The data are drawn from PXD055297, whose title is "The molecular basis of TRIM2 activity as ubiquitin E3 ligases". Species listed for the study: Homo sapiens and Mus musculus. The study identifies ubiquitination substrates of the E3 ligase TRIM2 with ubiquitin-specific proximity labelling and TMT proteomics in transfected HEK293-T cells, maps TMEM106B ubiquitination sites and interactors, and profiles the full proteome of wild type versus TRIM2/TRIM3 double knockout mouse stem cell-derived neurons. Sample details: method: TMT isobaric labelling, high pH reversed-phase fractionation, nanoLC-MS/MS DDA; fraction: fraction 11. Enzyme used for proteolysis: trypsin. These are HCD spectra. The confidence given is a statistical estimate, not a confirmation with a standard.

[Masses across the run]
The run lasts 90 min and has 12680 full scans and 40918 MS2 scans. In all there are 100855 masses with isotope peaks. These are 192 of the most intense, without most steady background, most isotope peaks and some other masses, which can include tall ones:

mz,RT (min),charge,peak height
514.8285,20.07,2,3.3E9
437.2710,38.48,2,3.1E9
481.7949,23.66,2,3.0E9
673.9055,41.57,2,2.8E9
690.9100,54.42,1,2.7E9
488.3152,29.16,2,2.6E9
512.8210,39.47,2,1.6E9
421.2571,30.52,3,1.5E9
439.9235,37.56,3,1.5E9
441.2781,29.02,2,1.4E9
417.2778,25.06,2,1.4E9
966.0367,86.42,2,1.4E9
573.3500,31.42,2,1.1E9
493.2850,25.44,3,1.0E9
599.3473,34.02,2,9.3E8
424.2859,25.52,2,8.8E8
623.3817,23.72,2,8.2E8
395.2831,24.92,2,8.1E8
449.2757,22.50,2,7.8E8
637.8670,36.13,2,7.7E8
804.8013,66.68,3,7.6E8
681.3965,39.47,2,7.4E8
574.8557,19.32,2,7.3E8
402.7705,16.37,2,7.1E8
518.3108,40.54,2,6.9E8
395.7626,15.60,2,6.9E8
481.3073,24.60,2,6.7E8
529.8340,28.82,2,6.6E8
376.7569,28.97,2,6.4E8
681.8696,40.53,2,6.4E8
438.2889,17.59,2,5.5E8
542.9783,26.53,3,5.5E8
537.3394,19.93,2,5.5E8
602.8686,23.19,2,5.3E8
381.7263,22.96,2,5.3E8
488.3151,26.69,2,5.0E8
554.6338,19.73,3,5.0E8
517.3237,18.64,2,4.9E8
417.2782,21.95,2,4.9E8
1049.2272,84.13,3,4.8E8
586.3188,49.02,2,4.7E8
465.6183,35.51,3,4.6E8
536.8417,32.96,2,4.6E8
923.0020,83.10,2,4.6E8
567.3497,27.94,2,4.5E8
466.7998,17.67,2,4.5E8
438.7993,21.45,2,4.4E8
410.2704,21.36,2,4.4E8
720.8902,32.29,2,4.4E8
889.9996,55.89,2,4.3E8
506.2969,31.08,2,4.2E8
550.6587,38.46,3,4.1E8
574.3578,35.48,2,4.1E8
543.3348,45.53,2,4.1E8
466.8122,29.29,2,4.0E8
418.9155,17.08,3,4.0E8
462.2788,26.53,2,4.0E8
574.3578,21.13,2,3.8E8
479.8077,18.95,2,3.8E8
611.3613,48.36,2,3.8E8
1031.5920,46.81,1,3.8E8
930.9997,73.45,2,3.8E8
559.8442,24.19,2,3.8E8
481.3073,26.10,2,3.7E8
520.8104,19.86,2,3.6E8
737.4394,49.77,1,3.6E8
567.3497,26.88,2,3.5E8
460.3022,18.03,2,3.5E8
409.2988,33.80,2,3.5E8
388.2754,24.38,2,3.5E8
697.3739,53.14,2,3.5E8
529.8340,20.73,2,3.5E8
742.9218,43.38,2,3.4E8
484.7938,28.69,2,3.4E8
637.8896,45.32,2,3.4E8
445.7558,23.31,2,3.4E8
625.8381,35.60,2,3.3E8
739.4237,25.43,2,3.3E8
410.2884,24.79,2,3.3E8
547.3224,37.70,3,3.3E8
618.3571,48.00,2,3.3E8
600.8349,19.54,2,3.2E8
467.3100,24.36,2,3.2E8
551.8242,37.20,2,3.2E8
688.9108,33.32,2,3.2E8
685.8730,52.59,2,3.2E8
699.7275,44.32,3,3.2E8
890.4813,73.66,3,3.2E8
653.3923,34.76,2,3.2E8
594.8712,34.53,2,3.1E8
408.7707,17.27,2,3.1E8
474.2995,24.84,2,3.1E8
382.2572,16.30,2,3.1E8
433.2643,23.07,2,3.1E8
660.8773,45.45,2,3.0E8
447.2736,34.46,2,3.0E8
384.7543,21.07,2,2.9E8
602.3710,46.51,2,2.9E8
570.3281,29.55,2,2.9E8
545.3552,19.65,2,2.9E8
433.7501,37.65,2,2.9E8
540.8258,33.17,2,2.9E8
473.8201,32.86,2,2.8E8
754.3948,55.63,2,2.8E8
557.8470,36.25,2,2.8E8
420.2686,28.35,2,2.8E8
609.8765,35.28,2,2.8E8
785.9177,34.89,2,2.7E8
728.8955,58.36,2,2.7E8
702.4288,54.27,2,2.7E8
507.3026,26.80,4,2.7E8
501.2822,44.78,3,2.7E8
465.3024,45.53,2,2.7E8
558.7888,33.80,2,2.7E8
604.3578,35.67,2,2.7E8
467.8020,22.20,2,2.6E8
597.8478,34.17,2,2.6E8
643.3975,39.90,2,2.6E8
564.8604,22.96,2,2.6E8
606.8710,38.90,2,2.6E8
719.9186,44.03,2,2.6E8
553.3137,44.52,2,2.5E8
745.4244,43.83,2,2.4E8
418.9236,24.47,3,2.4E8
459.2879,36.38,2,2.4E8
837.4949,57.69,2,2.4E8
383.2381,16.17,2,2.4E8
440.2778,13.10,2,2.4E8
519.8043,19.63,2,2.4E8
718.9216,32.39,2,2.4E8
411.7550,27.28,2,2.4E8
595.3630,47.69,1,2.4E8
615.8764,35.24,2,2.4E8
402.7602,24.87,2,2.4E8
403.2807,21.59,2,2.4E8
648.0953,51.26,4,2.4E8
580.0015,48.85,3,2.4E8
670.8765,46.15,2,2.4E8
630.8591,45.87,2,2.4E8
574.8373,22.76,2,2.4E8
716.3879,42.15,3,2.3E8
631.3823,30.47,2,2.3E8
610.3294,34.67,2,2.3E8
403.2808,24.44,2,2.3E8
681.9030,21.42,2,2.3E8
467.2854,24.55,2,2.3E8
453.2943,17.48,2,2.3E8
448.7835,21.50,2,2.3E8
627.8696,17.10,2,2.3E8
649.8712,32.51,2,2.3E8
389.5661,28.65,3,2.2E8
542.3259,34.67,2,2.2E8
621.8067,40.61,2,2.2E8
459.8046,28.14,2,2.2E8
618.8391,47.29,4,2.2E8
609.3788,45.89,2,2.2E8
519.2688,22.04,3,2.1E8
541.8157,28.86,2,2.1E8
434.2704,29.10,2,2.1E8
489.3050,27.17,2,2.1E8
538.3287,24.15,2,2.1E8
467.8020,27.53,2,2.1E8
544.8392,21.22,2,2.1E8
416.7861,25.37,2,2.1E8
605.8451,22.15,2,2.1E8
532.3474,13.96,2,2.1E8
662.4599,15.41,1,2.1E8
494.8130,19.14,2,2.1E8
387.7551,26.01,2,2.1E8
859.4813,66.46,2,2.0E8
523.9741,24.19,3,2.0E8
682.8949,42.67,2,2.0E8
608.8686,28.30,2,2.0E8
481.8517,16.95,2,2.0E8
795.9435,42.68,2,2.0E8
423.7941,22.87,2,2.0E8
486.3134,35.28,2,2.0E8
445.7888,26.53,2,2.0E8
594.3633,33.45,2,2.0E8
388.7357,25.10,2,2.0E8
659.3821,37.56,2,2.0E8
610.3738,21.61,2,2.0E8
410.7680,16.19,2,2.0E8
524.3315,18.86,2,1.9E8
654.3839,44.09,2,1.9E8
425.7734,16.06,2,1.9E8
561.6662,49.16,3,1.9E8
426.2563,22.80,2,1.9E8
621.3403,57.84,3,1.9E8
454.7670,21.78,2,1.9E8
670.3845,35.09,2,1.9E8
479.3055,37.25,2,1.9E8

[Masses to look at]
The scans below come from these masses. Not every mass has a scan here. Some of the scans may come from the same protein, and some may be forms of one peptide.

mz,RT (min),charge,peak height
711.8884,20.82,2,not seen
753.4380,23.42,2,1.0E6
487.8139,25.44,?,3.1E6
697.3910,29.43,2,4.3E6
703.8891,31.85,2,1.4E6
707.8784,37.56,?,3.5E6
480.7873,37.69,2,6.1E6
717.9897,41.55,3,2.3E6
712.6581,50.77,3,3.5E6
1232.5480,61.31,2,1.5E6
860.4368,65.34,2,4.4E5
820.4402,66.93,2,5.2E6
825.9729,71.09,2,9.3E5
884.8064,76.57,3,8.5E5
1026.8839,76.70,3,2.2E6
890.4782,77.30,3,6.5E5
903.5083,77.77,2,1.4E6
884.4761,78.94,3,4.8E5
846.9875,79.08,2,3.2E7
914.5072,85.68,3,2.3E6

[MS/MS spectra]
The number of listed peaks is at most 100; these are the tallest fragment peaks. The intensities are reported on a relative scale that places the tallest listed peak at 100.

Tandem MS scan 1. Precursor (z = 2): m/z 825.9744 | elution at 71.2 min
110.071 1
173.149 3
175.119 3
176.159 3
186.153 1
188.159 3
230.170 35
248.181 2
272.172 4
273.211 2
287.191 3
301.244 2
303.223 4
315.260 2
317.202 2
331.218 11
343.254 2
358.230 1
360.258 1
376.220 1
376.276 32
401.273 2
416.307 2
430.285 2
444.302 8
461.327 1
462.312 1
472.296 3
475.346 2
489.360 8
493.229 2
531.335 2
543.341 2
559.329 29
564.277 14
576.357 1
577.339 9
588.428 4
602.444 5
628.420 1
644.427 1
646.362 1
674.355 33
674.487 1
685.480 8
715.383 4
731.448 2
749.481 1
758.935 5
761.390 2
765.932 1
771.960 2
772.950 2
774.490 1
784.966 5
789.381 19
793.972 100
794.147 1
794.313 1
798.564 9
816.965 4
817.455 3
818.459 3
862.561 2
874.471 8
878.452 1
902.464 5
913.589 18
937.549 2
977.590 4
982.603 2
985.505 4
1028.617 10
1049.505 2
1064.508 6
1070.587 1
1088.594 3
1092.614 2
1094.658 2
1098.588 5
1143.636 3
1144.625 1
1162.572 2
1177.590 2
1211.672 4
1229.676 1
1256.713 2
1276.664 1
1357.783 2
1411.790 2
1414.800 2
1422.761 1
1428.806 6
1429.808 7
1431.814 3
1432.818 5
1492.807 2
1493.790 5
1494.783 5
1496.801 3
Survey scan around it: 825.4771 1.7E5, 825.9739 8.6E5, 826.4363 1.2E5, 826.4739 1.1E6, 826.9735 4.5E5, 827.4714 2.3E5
Top candidate: (+229.16)-TLDN(+0.98)DIM(+15.99)LIK(+229.16) (99%)
Protein: Trypsin (P00761, Sus scrofa) (or a close relative), a common contaminant
Labelled peaks:
y1+	376.276
y2+	489.360
y3+	602.444
y4+	749.481
y5+	862.561
y6+	977.590
y7+	1092.614
b1+	331.218
b2+	444.302
b3+	559.329
b4+	674.355
b5+	789.381
b6+	902.464
b7+	1049.505
y4-CH4SO+	685.480
y5-CH4SO+	798.564
y6-CH4SO+	913.589
y7-CH4SO+	1028.617
b7-CH4SO+	985.505
b8-CH4SO+	1098.588
b9-CH4SO+	1211.672
a1+	303.223
a2+	416.307
a3+	531.335
a4+	646.362
a5+	761.390
a6+	874.471
parent-CH4SO++	793.972
parent-H2O++	816.965
parent-NH3++	817.455
whole tag	230.170

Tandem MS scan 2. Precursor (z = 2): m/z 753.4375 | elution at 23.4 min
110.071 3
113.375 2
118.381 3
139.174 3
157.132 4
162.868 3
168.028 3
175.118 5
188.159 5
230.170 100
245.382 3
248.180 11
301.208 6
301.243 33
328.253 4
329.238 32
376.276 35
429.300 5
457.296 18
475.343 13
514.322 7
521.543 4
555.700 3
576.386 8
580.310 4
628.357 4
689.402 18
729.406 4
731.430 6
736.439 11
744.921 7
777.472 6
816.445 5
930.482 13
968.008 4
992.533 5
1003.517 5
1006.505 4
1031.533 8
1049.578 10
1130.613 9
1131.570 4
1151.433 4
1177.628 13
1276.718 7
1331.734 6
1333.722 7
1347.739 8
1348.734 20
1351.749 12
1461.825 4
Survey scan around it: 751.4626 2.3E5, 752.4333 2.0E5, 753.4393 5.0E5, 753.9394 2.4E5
Top candidate: (+229.16)-VQGGGTSNTVK(+229.16) (99%)
Protein: Beta-1,3-N-acetylglucosaminyltransferase radical fringe (Rfng, O09009)
Labelled peaks:
y1+	376.276
y2+	475.343
y3+	576.386
y5+	777.472
y9+	1049.578
y10+	1177.628
b1+	329.238
b2+	457.296
b3+	514.322
b5+	628.357
b6+	729.406
b7+	816.445
b8+	930.482
b9+	1031.533
b10+	1130.613
y10-H2O++	580.310
a1+	301.243
a2+	429.300
parent-NH3++	744.921
whole tag	230.170

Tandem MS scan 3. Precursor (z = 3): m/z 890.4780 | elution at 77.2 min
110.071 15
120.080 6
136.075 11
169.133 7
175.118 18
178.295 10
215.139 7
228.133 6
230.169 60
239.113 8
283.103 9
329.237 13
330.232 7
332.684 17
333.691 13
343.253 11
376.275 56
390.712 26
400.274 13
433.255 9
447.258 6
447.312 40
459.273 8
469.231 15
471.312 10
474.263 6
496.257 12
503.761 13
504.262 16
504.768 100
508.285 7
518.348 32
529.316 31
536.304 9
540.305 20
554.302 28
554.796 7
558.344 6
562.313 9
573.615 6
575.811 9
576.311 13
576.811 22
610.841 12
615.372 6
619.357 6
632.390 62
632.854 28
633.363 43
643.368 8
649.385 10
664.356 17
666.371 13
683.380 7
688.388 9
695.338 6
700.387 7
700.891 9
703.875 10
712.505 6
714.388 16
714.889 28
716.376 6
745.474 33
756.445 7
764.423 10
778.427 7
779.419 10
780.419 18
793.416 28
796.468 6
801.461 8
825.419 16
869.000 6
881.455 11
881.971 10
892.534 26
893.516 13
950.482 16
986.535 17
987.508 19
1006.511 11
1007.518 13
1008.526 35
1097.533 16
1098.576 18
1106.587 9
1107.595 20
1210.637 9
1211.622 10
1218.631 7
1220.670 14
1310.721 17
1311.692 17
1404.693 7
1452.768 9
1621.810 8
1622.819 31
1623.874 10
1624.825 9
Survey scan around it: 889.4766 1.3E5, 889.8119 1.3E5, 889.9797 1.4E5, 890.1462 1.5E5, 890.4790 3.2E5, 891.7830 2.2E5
Top candidate: (+229.16)-LGEHNIDVLEGNEQFINAAK(+229.16) (99%)
Protein: Trypsin (P00761, Sus scrofa), a common contaminant
Labelled peaks:
y1+	376.275
y2+	447.312
y3+	518.348
y4+	632.390
y5+	745.474
y6+	892.534
b1+	343.253
b2+	400.274
b3+	529.316
b4+	666.371
b4++	333.691
b5+	780.419
b5++	390.712
b6++	447.258
b7+	1008.526
b7++	504.768
b8+	1107.595
b8++	554.302
b9+	1220.670
b9++	610.841
b11++	703.875
b13++	825.419
y11-H2O++	716.376
b7-NH3++	496.257
int(NI)	228.133
H immonium	110.071
F immonium	120.080
whole tag	230.169

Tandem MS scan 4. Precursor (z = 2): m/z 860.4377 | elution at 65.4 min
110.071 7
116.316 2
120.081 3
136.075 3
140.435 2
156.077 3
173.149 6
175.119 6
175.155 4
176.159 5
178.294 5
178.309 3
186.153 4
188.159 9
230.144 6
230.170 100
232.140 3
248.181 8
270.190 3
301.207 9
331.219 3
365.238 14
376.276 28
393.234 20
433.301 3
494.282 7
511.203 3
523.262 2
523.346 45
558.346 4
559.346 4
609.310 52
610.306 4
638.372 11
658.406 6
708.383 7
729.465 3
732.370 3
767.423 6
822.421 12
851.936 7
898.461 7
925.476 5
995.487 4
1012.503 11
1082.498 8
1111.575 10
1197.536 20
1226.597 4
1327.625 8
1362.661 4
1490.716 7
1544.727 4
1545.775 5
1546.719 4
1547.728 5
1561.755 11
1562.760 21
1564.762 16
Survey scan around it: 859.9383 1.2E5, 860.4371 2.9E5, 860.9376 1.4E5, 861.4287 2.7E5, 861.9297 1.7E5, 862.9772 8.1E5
Top candidate: (+229.16)-YTDVNMEDFK(+229.16) (99%)
Protein: DNA topoisomerase 2-binding protein 1 (Topbp1, Q6ZQF0)
Labelled peaks:
y1+	376.276
y2+	523.346
y3+	638.372
y4+	767.423
y5+	898.461
y6+	1012.503
y7+	1111.575
y8+	1226.597
y9+	1327.625
b1+	393.234
b2+	494.282
b3+	609.310
b4+	708.383
b5+	822.421
b7+	1082.498
b8+	1197.536
y6-NH3+	995.487
a1+	365.238
parent-NH3++	851.936
F immonium	120.081
Y immonium	136.075
whole tag	230.170

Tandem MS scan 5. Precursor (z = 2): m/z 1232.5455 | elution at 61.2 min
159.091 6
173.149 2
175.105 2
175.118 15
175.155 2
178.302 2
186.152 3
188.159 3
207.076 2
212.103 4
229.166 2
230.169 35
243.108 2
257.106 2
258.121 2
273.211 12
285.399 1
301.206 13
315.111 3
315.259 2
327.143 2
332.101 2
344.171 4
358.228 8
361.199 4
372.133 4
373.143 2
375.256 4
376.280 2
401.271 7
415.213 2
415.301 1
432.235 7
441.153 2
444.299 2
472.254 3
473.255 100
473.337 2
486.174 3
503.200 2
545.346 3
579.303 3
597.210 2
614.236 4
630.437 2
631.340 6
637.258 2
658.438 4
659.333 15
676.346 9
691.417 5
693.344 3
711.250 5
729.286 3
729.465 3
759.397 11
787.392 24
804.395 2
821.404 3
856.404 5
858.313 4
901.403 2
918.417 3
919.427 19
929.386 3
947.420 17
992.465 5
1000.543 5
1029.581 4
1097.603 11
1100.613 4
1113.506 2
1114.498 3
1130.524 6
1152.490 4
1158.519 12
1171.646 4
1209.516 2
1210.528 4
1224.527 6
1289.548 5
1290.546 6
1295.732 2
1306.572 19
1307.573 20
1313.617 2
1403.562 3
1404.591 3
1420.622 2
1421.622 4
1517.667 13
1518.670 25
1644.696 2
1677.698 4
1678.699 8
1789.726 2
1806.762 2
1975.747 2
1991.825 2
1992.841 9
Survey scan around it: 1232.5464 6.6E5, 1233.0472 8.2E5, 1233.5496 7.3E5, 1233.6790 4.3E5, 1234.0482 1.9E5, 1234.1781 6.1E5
Top candidate: (+229.16)-AGDWQC(+57.02)PNPGC(+57.02)GNQNFAWR (99%)
Protein: RNA-binding protein EWS (Ewsr1, Q61545)
Labelled peaks:
y1+	175.118
y2+	361.199
y3+	432.235
y4+	579.303
y5+	693.344
y6+	821.404
y8+	992.465
y9+	1152.490
y10+	1209.516
y11+	1306.572
y12+	1420.622
y13+	1517.667
y14+	1677.698
y16+	1991.825
b1+	301.206
b2+	358.228
b3+	473.255
b4+	659.333
b5+	787.392
b6+	947.420
b8+	1158.519
y2-NH3+	344.171
y7-NH3+	918.417
y11-NH3+	1289.548
a1+	273.211
a4+	631.340
a5+	759.397
a6+	919.427
a8+	1130.524
int(PN)	212.103
int(NQ)	243.108
int(AW)	258.121
int(PGC(+57.02))	315.111
int(C(+57.02)GN)	332.101
int(C(+57.02)PN)	372.133
int(PGC(+57.02)GN)	486.174
int(PGC(+57.02)GNQ)	614.236
W immonium	159.091
whole tag	230.169
y11-NH3+ isotope	1290.546
y11+ isotope	1307.573

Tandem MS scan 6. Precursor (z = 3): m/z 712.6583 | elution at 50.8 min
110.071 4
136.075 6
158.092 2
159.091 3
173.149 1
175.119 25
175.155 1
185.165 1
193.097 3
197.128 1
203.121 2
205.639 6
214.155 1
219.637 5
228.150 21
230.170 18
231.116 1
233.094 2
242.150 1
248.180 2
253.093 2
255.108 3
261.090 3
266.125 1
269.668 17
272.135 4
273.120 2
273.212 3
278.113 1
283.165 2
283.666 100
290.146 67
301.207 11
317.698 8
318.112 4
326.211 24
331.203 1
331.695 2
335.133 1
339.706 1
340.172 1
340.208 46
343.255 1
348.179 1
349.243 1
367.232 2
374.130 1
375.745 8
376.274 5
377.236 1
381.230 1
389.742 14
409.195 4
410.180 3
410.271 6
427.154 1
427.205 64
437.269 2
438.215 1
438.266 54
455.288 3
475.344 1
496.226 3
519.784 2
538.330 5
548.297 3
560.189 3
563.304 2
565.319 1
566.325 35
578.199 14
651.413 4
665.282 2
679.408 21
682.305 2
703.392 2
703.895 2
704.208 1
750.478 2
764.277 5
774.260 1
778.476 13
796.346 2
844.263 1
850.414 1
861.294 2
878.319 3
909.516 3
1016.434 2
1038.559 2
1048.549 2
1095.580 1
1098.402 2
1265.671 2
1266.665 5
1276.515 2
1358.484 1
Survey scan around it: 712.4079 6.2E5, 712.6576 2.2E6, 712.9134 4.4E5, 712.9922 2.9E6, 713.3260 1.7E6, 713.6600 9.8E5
Top candidate: (+229.16)-AHQLVMEGYNWC(+47.98)HDR (90%)
Protein: Serine/threonine-protein phosphatase 2A catalytic subunit alpha isoform (Ppp2ca, P63330) (or a close relative)
Labelled peaks:
y1+	175.119
y2+	290.146
y3+	427.205
y4+	578.199
y5+	764.277
y6+	878.319
y8+	1098.402
y10+	1358.484
b1+	301.207
b2+	438.266
b2++	219.637
b3+	566.325
b3++	283.666
b4+	679.408
b4++	340.208
b5+	778.476
b5++	389.742
b6+	909.516
b7+	1038.559
b7++	519.784
b8+	1095.580
b8++	548.297
y1-NH3+	158.092
y2-H2O+	272.135
y2-NH3+	273.120
y3-H2O+	409.195
y3-NH3+	410.180
y4-H2O+	560.189
y5-NH3++	374.130
y6-NH3+	861.294
b4-H2O++	331.203
b4-NH3++	331.695
b5-NH3++	381.230
a1+	273.212
a2+	410.271
a3+	538.330
a4+	651.413
a5+	750.478
int(VM-CO)	203.121
int(QL-CO)	214.155
int(VM)	231.116
int(ME-CO)	233.094
int(QL)	242.150
int(HD)	253.093
int(ME)	261.090
int(HQ)	266.125
int(YN)	278.113
int(MEG)	318.112
int(GYN)	335.133
H immonium	110.071
Y immonium	136.075
W immonium	159.091
whole tag	230.170

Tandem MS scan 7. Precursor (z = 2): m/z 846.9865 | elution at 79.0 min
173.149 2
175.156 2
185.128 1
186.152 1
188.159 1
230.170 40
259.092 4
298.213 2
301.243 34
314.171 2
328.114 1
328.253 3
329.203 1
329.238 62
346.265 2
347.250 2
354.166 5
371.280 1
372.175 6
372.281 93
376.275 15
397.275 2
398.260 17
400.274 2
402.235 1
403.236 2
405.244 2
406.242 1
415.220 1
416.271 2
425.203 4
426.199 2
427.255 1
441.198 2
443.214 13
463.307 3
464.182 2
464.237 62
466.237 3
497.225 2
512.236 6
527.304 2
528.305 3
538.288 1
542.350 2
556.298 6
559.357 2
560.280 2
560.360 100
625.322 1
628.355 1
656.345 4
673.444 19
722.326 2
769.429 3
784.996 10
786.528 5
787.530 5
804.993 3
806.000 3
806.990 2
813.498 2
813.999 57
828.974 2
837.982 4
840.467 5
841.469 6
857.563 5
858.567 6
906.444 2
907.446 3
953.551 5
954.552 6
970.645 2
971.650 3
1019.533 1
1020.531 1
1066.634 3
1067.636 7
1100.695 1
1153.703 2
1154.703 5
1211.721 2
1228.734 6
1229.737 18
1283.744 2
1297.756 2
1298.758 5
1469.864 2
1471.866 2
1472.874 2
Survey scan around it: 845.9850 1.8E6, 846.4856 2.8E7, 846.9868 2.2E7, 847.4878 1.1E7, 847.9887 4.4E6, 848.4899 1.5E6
Top candidate: (+229.16)-LDSVDM(+15.99)LLPSK(+229.16) with an M+1 precursor (98%)
Protein: Disks large-associated protein 4 (Dlgap4, B1AZP2)
Labelled peaks:
y1+	376.275
y2+	463.307
y3+	560.360
y4+	673.444
y5+	786.528
b6+	906.444
b7+	1019.533
y3-H2O+	542.350
b3-H2O+	527.304
whole tag	230.170
b3-H2O+ isotope	528.305
y5+ isotope	787.530
b6+ isotope	907.446
b7+ isotope	1020.531

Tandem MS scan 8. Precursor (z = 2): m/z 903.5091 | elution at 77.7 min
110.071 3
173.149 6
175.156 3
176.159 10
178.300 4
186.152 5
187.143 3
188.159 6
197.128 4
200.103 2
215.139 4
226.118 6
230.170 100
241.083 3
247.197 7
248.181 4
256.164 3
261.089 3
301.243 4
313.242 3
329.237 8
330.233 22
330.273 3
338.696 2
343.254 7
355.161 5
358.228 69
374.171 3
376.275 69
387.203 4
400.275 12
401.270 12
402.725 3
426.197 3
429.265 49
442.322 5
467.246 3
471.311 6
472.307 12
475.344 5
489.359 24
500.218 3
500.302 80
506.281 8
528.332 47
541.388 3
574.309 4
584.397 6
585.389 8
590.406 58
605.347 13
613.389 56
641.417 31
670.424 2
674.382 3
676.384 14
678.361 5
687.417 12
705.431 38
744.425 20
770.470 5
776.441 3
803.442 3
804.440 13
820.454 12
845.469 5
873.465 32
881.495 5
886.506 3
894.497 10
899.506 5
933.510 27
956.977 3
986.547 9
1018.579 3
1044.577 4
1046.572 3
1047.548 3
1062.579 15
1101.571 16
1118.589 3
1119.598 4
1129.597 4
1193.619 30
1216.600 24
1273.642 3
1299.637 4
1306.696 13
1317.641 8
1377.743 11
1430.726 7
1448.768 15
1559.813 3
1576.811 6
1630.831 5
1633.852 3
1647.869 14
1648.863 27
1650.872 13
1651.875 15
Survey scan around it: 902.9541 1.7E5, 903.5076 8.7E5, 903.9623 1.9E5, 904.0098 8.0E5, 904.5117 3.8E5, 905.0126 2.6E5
Top candidate: (+229.16)-QAAIMELDDTLK(+229.16) (99%)
Protein: Serine/threonine-protein phosphatase 2A catalytic subunit alpha isoform (Ppp2ca, P63330) (or a close relative)
Labelled peaks:
y1+	376.275
y2+	489.359
y3+	590.406
y4+	705.431
y5+	820.454
y7+	1062.579
y8+	1193.619
y9+	1306.696
y10+	1377.743
y11+	1448.768
b1+	358.228
b2+	429.265
b3+	500.302
b4+	613.389
b5+	744.425
b6+	873.465
b7+	986.547
b8+	1101.571
b9+	1216.600
b10+	1317.641
b11+	1430.726
y4-H2O+	687.417
y5-NH3+	803.442
y7-H2O+	1044.577
b10-H2O+	1299.637
a1+	330.233
a2+	401.270
a3+	472.307
a4+	585.389
a6+	845.469
parent-H2O++	894.497
int(TL-CO)	187.143
int(TL-H2O)	197.128
int(TL)	215.139
int(AAI)	256.164
int(ME)	261.089
int(IME)	374.171
int(AAIM)	387.203
whole tag	230.170

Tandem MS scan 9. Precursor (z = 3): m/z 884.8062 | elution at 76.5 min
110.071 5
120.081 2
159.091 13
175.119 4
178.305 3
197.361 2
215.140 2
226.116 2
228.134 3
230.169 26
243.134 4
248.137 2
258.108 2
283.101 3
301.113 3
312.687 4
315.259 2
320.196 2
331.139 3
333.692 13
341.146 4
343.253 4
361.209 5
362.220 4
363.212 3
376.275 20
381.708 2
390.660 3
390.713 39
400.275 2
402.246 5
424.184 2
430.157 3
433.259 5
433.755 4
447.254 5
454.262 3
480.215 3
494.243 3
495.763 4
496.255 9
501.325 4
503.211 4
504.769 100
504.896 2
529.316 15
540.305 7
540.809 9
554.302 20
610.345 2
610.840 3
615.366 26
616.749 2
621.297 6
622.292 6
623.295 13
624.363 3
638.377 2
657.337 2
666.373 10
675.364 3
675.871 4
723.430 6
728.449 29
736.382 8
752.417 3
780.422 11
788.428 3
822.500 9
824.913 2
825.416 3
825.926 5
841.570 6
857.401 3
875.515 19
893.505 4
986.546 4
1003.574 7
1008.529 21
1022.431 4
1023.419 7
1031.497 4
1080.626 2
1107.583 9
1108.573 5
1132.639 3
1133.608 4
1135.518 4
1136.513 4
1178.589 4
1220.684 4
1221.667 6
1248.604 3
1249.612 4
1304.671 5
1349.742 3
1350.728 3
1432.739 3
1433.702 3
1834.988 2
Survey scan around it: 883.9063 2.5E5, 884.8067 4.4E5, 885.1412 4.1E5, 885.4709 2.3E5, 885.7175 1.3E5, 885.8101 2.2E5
Relative to scan 3, this peptide measures about 17.02 Da lighter. The peaks in common include that scan's b7+, b7++, b8+, b8++, b9+, b9++, b13++ and y1+. Shifted by that mass: scan 3's y4+ to 615.366, y5+ to 728.449, y6+ to 875.515.
Top candidate: (+229.16)-LGEHNIDVLEGNEQFIN(-17.03)AAK(+229.16) (60%)
Protein: Trypsin (P00761, Sus scrofa), a common contaminant, if the peptide is right
Labelled peaks:
y1+	376.275
y4+	615.366
y5+	728.449
y6+	875.515
y7+	1003.574
y11+	1432.739
b1+	343.253
b2+	400.275
b3+	529.316
b4+	666.373
b4++	333.692
b5+	780.422
b5++	390.713
b6+	893.505
b6++	447.254
b7+	1008.529
b7++	504.769
b8+	1107.583
b8++	554.302
b9+	1220.684
b9++	610.840
b10++	675.364
b13++	825.416
y7-NH3+	986.546
b5-H2O++	381.708
b7-H2O++	495.763
b7-NH3++	496.255
a1+	315.259
a3+	501.325
a4+	638.377
int(LE-CO)	215.140
int(NI)	228.134
int(LE)	243.134
int(EQ)	258.108
int(EGN-H2O)	283.101
int(EGN)	301.113
int(EGNE)	430.157
H immonium	110.071
F immonium	120.081
whole tag	230.169
b10++ isotope	675.871

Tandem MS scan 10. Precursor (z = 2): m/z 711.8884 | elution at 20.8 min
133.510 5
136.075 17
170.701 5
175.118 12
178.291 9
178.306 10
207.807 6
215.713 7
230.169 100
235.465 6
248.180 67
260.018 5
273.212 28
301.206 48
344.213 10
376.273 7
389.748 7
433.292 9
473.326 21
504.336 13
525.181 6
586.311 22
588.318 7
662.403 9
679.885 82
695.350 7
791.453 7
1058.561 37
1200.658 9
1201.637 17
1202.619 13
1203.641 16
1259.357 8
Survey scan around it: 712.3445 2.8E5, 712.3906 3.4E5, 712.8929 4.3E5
Top candidate: (+229.16)-APSM(+15.99)EGTAGK(+229.16) (99%)
Protein: Disks large-associated protein 4 (Dlgap4, B1AZP2)
Labelled peaks:
y1+	376.273
y2+	433.292
y3+	504.336
y5+	662.403
y6+	791.453
b1+	301.206
y9-CH4SO+	1058.561
a1+	273.212
parent-CH4SO++	679.885
whole tag	230.169

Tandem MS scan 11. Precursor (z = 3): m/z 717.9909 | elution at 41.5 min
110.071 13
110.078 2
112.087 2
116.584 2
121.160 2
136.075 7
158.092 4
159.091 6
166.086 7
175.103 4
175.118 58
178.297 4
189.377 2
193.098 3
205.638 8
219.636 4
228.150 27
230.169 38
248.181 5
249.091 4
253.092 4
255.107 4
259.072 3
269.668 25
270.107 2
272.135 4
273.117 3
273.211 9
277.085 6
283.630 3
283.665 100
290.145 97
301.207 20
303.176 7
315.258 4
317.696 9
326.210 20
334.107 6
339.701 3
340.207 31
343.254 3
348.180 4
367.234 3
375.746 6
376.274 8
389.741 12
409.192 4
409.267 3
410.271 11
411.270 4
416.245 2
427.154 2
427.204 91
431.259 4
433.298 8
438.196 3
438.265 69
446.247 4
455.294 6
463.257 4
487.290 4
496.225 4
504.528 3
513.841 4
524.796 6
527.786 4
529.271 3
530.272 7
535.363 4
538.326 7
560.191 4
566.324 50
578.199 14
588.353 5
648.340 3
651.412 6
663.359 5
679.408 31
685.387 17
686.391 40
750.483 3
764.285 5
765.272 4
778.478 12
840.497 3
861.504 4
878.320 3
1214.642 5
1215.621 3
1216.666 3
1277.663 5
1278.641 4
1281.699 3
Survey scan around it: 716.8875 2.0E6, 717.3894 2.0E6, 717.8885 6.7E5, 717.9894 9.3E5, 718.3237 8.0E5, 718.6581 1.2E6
Compared with scan 6, the neutral mass is about 16.00 Da heavier. Recurring here: that scan's b4++, b5+, b5++, y1+, y2+, y3+, y4+ and y6+.
Top candidate: (+229.16)-AHQLVM(+15.99)EGYNWC(+47.98)HDR (90%)
Protein: Serine/threonine-protein phosphatase 2A catalytic subunit alpha isoform (Ppp2ca, P63330) (or a close relative)
Labelled peaks:
y1+	175.118
y2+	290.145
y3+	427.204
y4+	578.199
y6+	878.320
b1+	301.207
b2+	438.265
b2++	219.636
b3+	566.324
b3++	283.665
b4+	679.408
b4++	340.207
b5+	778.478
b5++	389.741
b6++	463.257
y1-NH3+	158.092
y2-H2O+	272.135
y2-NH3+	273.117
y3-H2O+	409.192
y4-H2O+	560.191
a1+	273.211
a2+	410.271
a3+	538.326
a4+	651.412
a5+	750.483
int(M(+15.99)E-CO)	249.091
int(HD)	253.092
int(M(+15.99)E-H2O)	259.072
int(M(+15.99)E)	277.085
int(M(+15.99)EG)	334.107
H immonium	110.071
R-NH3 immonium	112.087
Y immonium	136.075
W immonium	159.091
whole tag	230.169

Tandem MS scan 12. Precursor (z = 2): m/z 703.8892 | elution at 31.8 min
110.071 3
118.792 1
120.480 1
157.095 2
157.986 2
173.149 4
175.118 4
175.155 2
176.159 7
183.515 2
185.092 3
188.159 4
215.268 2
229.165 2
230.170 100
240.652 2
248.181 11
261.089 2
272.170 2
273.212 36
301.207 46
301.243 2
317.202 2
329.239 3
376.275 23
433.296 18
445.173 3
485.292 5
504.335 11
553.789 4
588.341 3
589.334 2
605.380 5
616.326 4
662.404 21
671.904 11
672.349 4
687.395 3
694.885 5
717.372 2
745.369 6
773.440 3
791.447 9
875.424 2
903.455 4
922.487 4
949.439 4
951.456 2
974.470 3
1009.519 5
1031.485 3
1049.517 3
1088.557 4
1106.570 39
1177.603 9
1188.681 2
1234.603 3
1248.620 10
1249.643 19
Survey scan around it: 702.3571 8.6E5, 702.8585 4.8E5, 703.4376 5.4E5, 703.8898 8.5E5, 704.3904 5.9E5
Relative to scan 10, the neutral mass is about 16.00 Da lighter. Recurring here: scan 10's b1+, y1+, y2+, y3+, y5+ and y6+.
Top candidate: (+229.16)-APSMEGTAGK(+229.16) (99%)
Protein: Disks large-associated protein 4 (Dlgap4, B1AZP2)
Labelled peaks:
y1+	376.275
y2+	433.296
y3+	504.335
y4+	605.380
y5+	662.404
y6+	791.447
y7+	922.487
y8+	1009.519
y9+	1106.570
y9++	553.789
b1+	301.207
b3+	485.292
b4+	616.326
b5+	745.369
b8+	974.470
y6-H2O+	773.440
y9-H2O+	1088.557
a1+	273.212
a4+	588.341
parent-H2O++	694.885
int(PS-CO)	157.095
int(PS)	185.092
int(ME)	261.089
int(PSME)	445.173
whole tag	230.170

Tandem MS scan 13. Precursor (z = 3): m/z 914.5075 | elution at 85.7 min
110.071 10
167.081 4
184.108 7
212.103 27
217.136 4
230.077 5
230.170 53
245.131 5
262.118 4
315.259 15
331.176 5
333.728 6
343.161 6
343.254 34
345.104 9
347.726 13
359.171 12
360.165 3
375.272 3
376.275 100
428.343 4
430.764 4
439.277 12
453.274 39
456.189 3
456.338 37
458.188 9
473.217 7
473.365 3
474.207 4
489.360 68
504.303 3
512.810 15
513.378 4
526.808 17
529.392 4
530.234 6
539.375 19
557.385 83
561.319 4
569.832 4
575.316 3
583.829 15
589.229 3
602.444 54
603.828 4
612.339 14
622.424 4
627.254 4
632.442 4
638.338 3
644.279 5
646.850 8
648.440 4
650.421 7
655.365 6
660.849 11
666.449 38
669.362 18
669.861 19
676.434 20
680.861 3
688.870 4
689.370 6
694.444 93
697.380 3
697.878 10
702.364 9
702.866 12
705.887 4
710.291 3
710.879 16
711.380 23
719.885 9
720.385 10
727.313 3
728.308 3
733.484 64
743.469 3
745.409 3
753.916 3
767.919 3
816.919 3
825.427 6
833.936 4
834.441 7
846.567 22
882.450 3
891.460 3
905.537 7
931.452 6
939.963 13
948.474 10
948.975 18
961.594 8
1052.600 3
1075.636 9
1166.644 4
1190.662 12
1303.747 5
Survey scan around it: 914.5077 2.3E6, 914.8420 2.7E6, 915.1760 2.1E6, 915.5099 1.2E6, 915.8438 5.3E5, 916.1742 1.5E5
Compared with scan 1, this peptide measures about 1090.57 Da heavier. The peaks in common include scan 1's y1+, y2+ and y3+.
Top candidate: (+229.16)-IITHPNFNGNTLDNDIMLIK(+229.16) (99%)
Protein: Trypsin (P00761, Sus scrofa), a common contaminant
Labelled peaks:
y1+	376.275
y2+	489.360
y3+	602.444
y4+	733.484
y5+	846.567
y6+	961.594
y7+	1075.636
y8+	1190.662
y9+	1303.747
b1+	343.254
b2+	456.338
b3+	557.385
b4+	694.444
b4++	347.726
b6+	905.537
b6++	453.274
b7+	1052.600
b7++	526.808
b8+	1166.644
b8++	583.829
b9++	612.339
b10++	669.362
b11++	719.885
b13++	833.936
b15++	948.474
b3-H2O+	539.375
b4-H2O+	676.434
b8-NH3++	575.316
b9-NH3++	603.828
b10-NH3++	660.849
b11-H2O++	710.879
b12-NH3++	767.919
b13-NH3++	825.427
b14-NH3++	882.450
b15-NH3++	939.963
a1+	315.259
a2+	428.343
a3+	529.392
a4+	666.449
int(PN-CO)	184.108
int(PN)	212.103
int(IM-CO)	217.136
int(DN)	230.077
int(IM)	245.131
int(NF)	262.118
int(LDN)	343.161
int(DND)	345.104
int(PNF)	359.171
int(LDND)	458.188
int(PNFN)	473.217
int(PNFNG)	530.234
int(PNFNGN)	644.279
H immonium	110.071
whole tag	230.170
b10++ isotope	669.861
b11-H2O++ isotope	711.380
b11++ isotope	720.385
b13++ isotope	834.441
b15++ isotope	948.975

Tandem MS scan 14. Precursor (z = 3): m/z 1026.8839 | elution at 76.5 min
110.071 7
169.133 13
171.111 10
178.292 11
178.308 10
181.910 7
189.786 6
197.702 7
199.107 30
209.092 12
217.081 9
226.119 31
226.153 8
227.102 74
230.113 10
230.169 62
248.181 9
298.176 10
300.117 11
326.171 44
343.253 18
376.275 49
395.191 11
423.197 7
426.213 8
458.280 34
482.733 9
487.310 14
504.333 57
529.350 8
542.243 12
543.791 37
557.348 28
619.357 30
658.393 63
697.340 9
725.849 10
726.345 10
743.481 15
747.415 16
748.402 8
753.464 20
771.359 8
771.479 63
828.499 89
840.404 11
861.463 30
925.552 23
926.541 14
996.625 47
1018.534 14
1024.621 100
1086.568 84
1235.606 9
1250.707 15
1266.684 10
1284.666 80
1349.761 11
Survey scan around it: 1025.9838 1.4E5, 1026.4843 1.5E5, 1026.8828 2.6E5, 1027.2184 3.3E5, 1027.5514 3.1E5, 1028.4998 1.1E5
Top candidate: (+229.16)-LDVTLGPVPEVSETQPTPQNQDQK(+229.16) (99%)
Protein: Probable rRNA-processing protein EBP2 (Ebna1bp2, Q9D903)
Labelled peaks:
y1+	376.275
y2+	504.333
y3+	619.357
y4+	747.415
y5+	861.463
y7+	1086.568
y7++	543.791
y9+	1284.666
b1+	343.253
b2+	458.280
b3+	557.348
b4+	658.393
b5+	771.479
b6+	828.499
b7+	925.552
b8+	1024.621
b10+	1250.707
y2-NH3+	487.310
b5-H2O+	753.464
a3+	529.350
a5+	743.481
a8+	996.625
int(LG)	171.111
int(PT)	199.107
int(PE-H2O)	209.092
int(SE)	217.081
int(QP)	226.119
int(PE)	227.102
int(TQ)	230.113
int(VPE)	326.171
int(PEVSE)	542.243
whole tag	230.169

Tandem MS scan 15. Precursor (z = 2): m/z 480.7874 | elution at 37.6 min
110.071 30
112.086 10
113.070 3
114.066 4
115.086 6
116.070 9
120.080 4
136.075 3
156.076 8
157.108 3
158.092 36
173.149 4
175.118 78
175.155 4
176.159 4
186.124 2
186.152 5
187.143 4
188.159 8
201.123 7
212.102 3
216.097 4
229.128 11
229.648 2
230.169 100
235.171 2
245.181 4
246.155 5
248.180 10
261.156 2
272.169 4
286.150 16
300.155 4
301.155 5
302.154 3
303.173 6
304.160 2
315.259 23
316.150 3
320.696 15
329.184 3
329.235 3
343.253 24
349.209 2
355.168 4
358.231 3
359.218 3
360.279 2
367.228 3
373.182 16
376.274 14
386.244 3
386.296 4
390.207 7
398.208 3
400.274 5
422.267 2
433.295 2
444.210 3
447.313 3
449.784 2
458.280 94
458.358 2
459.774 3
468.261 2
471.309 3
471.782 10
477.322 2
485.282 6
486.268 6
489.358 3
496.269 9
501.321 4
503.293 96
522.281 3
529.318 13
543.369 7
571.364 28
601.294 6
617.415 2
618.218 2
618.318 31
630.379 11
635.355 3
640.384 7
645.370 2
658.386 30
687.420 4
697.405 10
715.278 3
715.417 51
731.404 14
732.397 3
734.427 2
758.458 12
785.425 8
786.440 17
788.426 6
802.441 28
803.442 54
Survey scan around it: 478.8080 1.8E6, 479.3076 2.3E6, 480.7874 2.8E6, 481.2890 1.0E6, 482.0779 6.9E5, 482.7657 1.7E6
Top candidate: (+229.16)-IDLSGAR (50%); else (+229.16)-LDLSGAR (50%)
Protein: Nucleolar protein 12 (Nol12, Q8BG17) (or a close relative)
Labelled peaks for the first candidate:
y1+	175.118
y2+	246.155
y3+	303.173
y4+	390.207
y5+	503.293
y6+	618.318
b1+	343.253
b2+	458.280
b3+	571.364
b5+	715.417
y1-H2O+	157.108
y1-NH3+	158.092
y2-NH3+	229.128
y3-NH3+	286.150
y4-NH3+	373.182
y5-H2O+	485.282
y5-NH3+	486.268
y6-NH3+	601.294
b4-H2O+	640.384
b5-H2O+	697.405
a1+	315.259
a3+	543.369
a5+	687.420
parent-H2O++	471.782
int(LS)	201.123
int(SGA)	216.097
int(DLS)	316.150
R-NH3 immonium	112.086
whole tag	230.169

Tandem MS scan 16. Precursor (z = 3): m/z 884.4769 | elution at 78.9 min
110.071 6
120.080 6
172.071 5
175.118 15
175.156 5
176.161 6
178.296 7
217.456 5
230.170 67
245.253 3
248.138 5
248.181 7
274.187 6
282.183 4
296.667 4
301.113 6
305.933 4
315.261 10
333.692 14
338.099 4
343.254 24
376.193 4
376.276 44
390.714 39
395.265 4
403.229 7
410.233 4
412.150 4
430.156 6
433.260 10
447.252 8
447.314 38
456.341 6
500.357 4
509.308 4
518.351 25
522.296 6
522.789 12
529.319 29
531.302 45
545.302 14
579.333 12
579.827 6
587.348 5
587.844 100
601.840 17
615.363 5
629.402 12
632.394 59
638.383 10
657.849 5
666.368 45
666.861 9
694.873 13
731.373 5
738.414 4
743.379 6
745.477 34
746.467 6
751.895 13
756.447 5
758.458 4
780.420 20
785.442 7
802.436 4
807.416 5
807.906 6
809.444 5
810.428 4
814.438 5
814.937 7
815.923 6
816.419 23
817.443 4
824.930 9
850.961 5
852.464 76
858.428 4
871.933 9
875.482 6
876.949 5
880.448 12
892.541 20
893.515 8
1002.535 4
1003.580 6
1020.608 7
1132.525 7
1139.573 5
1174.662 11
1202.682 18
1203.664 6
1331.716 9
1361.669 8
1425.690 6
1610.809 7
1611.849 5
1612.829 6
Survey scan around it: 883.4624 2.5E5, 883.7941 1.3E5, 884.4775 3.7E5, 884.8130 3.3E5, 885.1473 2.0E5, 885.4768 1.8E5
Compared with scan 3, the neutral mass is about 18.00 Da lighter. Recurring here: that scan's b5++, b6++, y1+, y2+, y3+, y4+, y5+ and y6+. Shifted by that mass, divided by the ion's charge: scan 3's b8++ to 545.302, b9+ to 1202.682, b9++ to 601.840, b11++ to 694.873, b13++ to 816.419.
Top candidate: (+229.16)-LGEHNID(-18.01)VLEGNEQFINAAK(+229.16) (85%)
Protein: Trypsin (P00761, Sus scrofa), a common contaminant
Labelled peaks:
y1+	376.276
y2+	447.314
y3+	518.351
y4+	632.394
y5+	745.477
y6+	892.541
y7+	1020.608
b1+	343.254
b3+	529.319
b4++	333.692
b5+	780.420
b5++	390.714
b6+	893.515
b6++	447.252
b8++	545.302
b9+	1202.682
b9++	601.840
b10+	1331.716
b11++	694.873
b12++	751.895
b13++	816.419
b14++	880.448
y4-NH3+	615.363
y7-NH3+	1003.580
b10-NH3++	657.849
b12-NH3++	743.379
b13-H2O++	807.416
b13-NH3++	807.906
b14-NH3++	871.933
a1+	315.261
int(GN)	172.071
int(EGN)	301.113
int(EGNE)	430.156
H immonium	110.071
F immonium	120.080
whole tag	230.170

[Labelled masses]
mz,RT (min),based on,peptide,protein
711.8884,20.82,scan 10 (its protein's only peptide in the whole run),(+229.16)-APSM(+15.99)EGTAGK(+229.16),Dlgap4 (rests on one peptide)
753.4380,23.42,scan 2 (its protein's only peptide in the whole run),(+229.16)-VQGGGTSNTVK(+229.16),Rfng (rests on one peptide)
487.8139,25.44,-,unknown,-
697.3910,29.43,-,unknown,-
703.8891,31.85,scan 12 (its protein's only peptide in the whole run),(+229.16)-APSMEGTAGK(+229.16),Dlgap4 (rests on one peptide)
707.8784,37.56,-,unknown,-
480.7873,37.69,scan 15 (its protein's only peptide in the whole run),(+229.16)-IDLSGAR (I or L uncertain),Nol12 (or a close relative) (rests on one peptide)
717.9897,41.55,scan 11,(+229.16)-AHQLVM(+15.99)EGYNWC(+47.98)HDR,Ppp2ca (or a close relative)
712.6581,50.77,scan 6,(+229.16)-AHQLVMEGYNWC(+47.98)HDR,Ppp2ca (or a close relative)
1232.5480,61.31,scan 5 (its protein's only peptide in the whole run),(+229.16)-AGDWQC(+57.02)PNPGC(+57.02)GNQNFAWR,Ewsr1 (rests on one peptide)
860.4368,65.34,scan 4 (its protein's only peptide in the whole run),(+229.16)-YTDVNMEDFK(+229.16),Topbp1 (rests on one peptide)
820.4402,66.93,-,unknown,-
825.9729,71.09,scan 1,(+229.16)-TLDN(+0.98)DIM(+15.99)LIK(+229.16),"Trypsin (P00761) of Sus scrofa (or a close relative), a contaminant"
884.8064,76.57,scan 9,(+229.16)-LGEHNIDVLEGNEQFIN(-17.03)AAK(+229.16) (uncertain),"Trypsin (P00761) of Sus scrofa, a contaminant, if the peptide is right"
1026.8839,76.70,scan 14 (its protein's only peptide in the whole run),(+229.16)-LDVTLGPVPEVSETQPTPQNQDQK(+229.16),Ebna1bp2 (rests on one peptide)
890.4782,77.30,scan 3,(+229.16)-LGEHNIDVLEGNEQFINAAK(+229.16),"Trypsin (P00761) of Sus scrofa, a contaminant"
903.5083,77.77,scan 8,(+229.16)-QAAIMELDDTLK(+229.16),Ppp2ca (or a close relative)
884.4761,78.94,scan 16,(+229.16)-LGEHNID(-18.01)VLEGNEQFINAAK(+229.16),"Trypsin (P00761) of Sus scrofa, a contaminant"
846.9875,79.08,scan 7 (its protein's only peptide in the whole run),(+229.16)-LDSVDM(+15.99)LLPSK(+229.16) with an M+1 precursor,Dlgap4 (rests on one peptide)
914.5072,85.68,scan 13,(+229.16)-IITHPNFNGNTLDNDIMLIK(+229.16),"Trypsin (P00761) of Sus scrofa, a contaminant"

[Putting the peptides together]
- Scans 1, 3, 13 and 16: 3 peptides of Trypsin (P00761, Sus scrofa), a common contaminant. These scans cover residues 58-97 of its 231 residues. 1 of the peptides could also come from a close relative. Scan 9 may belong here too.
- Scans 6, 8 and 11: 2 peptides of Serine/threonine-protein phosphatase 2A catalytic subunit alpha isoform (Ppp2ca, P63330). These scans cover residues 240-254 and 272-283 of its 309 residues. Each could also come from a close relative.
- Scans 7, 10 and 12: 2 peptides of Disks large-associated protein 4 (Dlgap4, B1AZP2). These scans cover residues 154-163 and 419-429 of its 992 residues.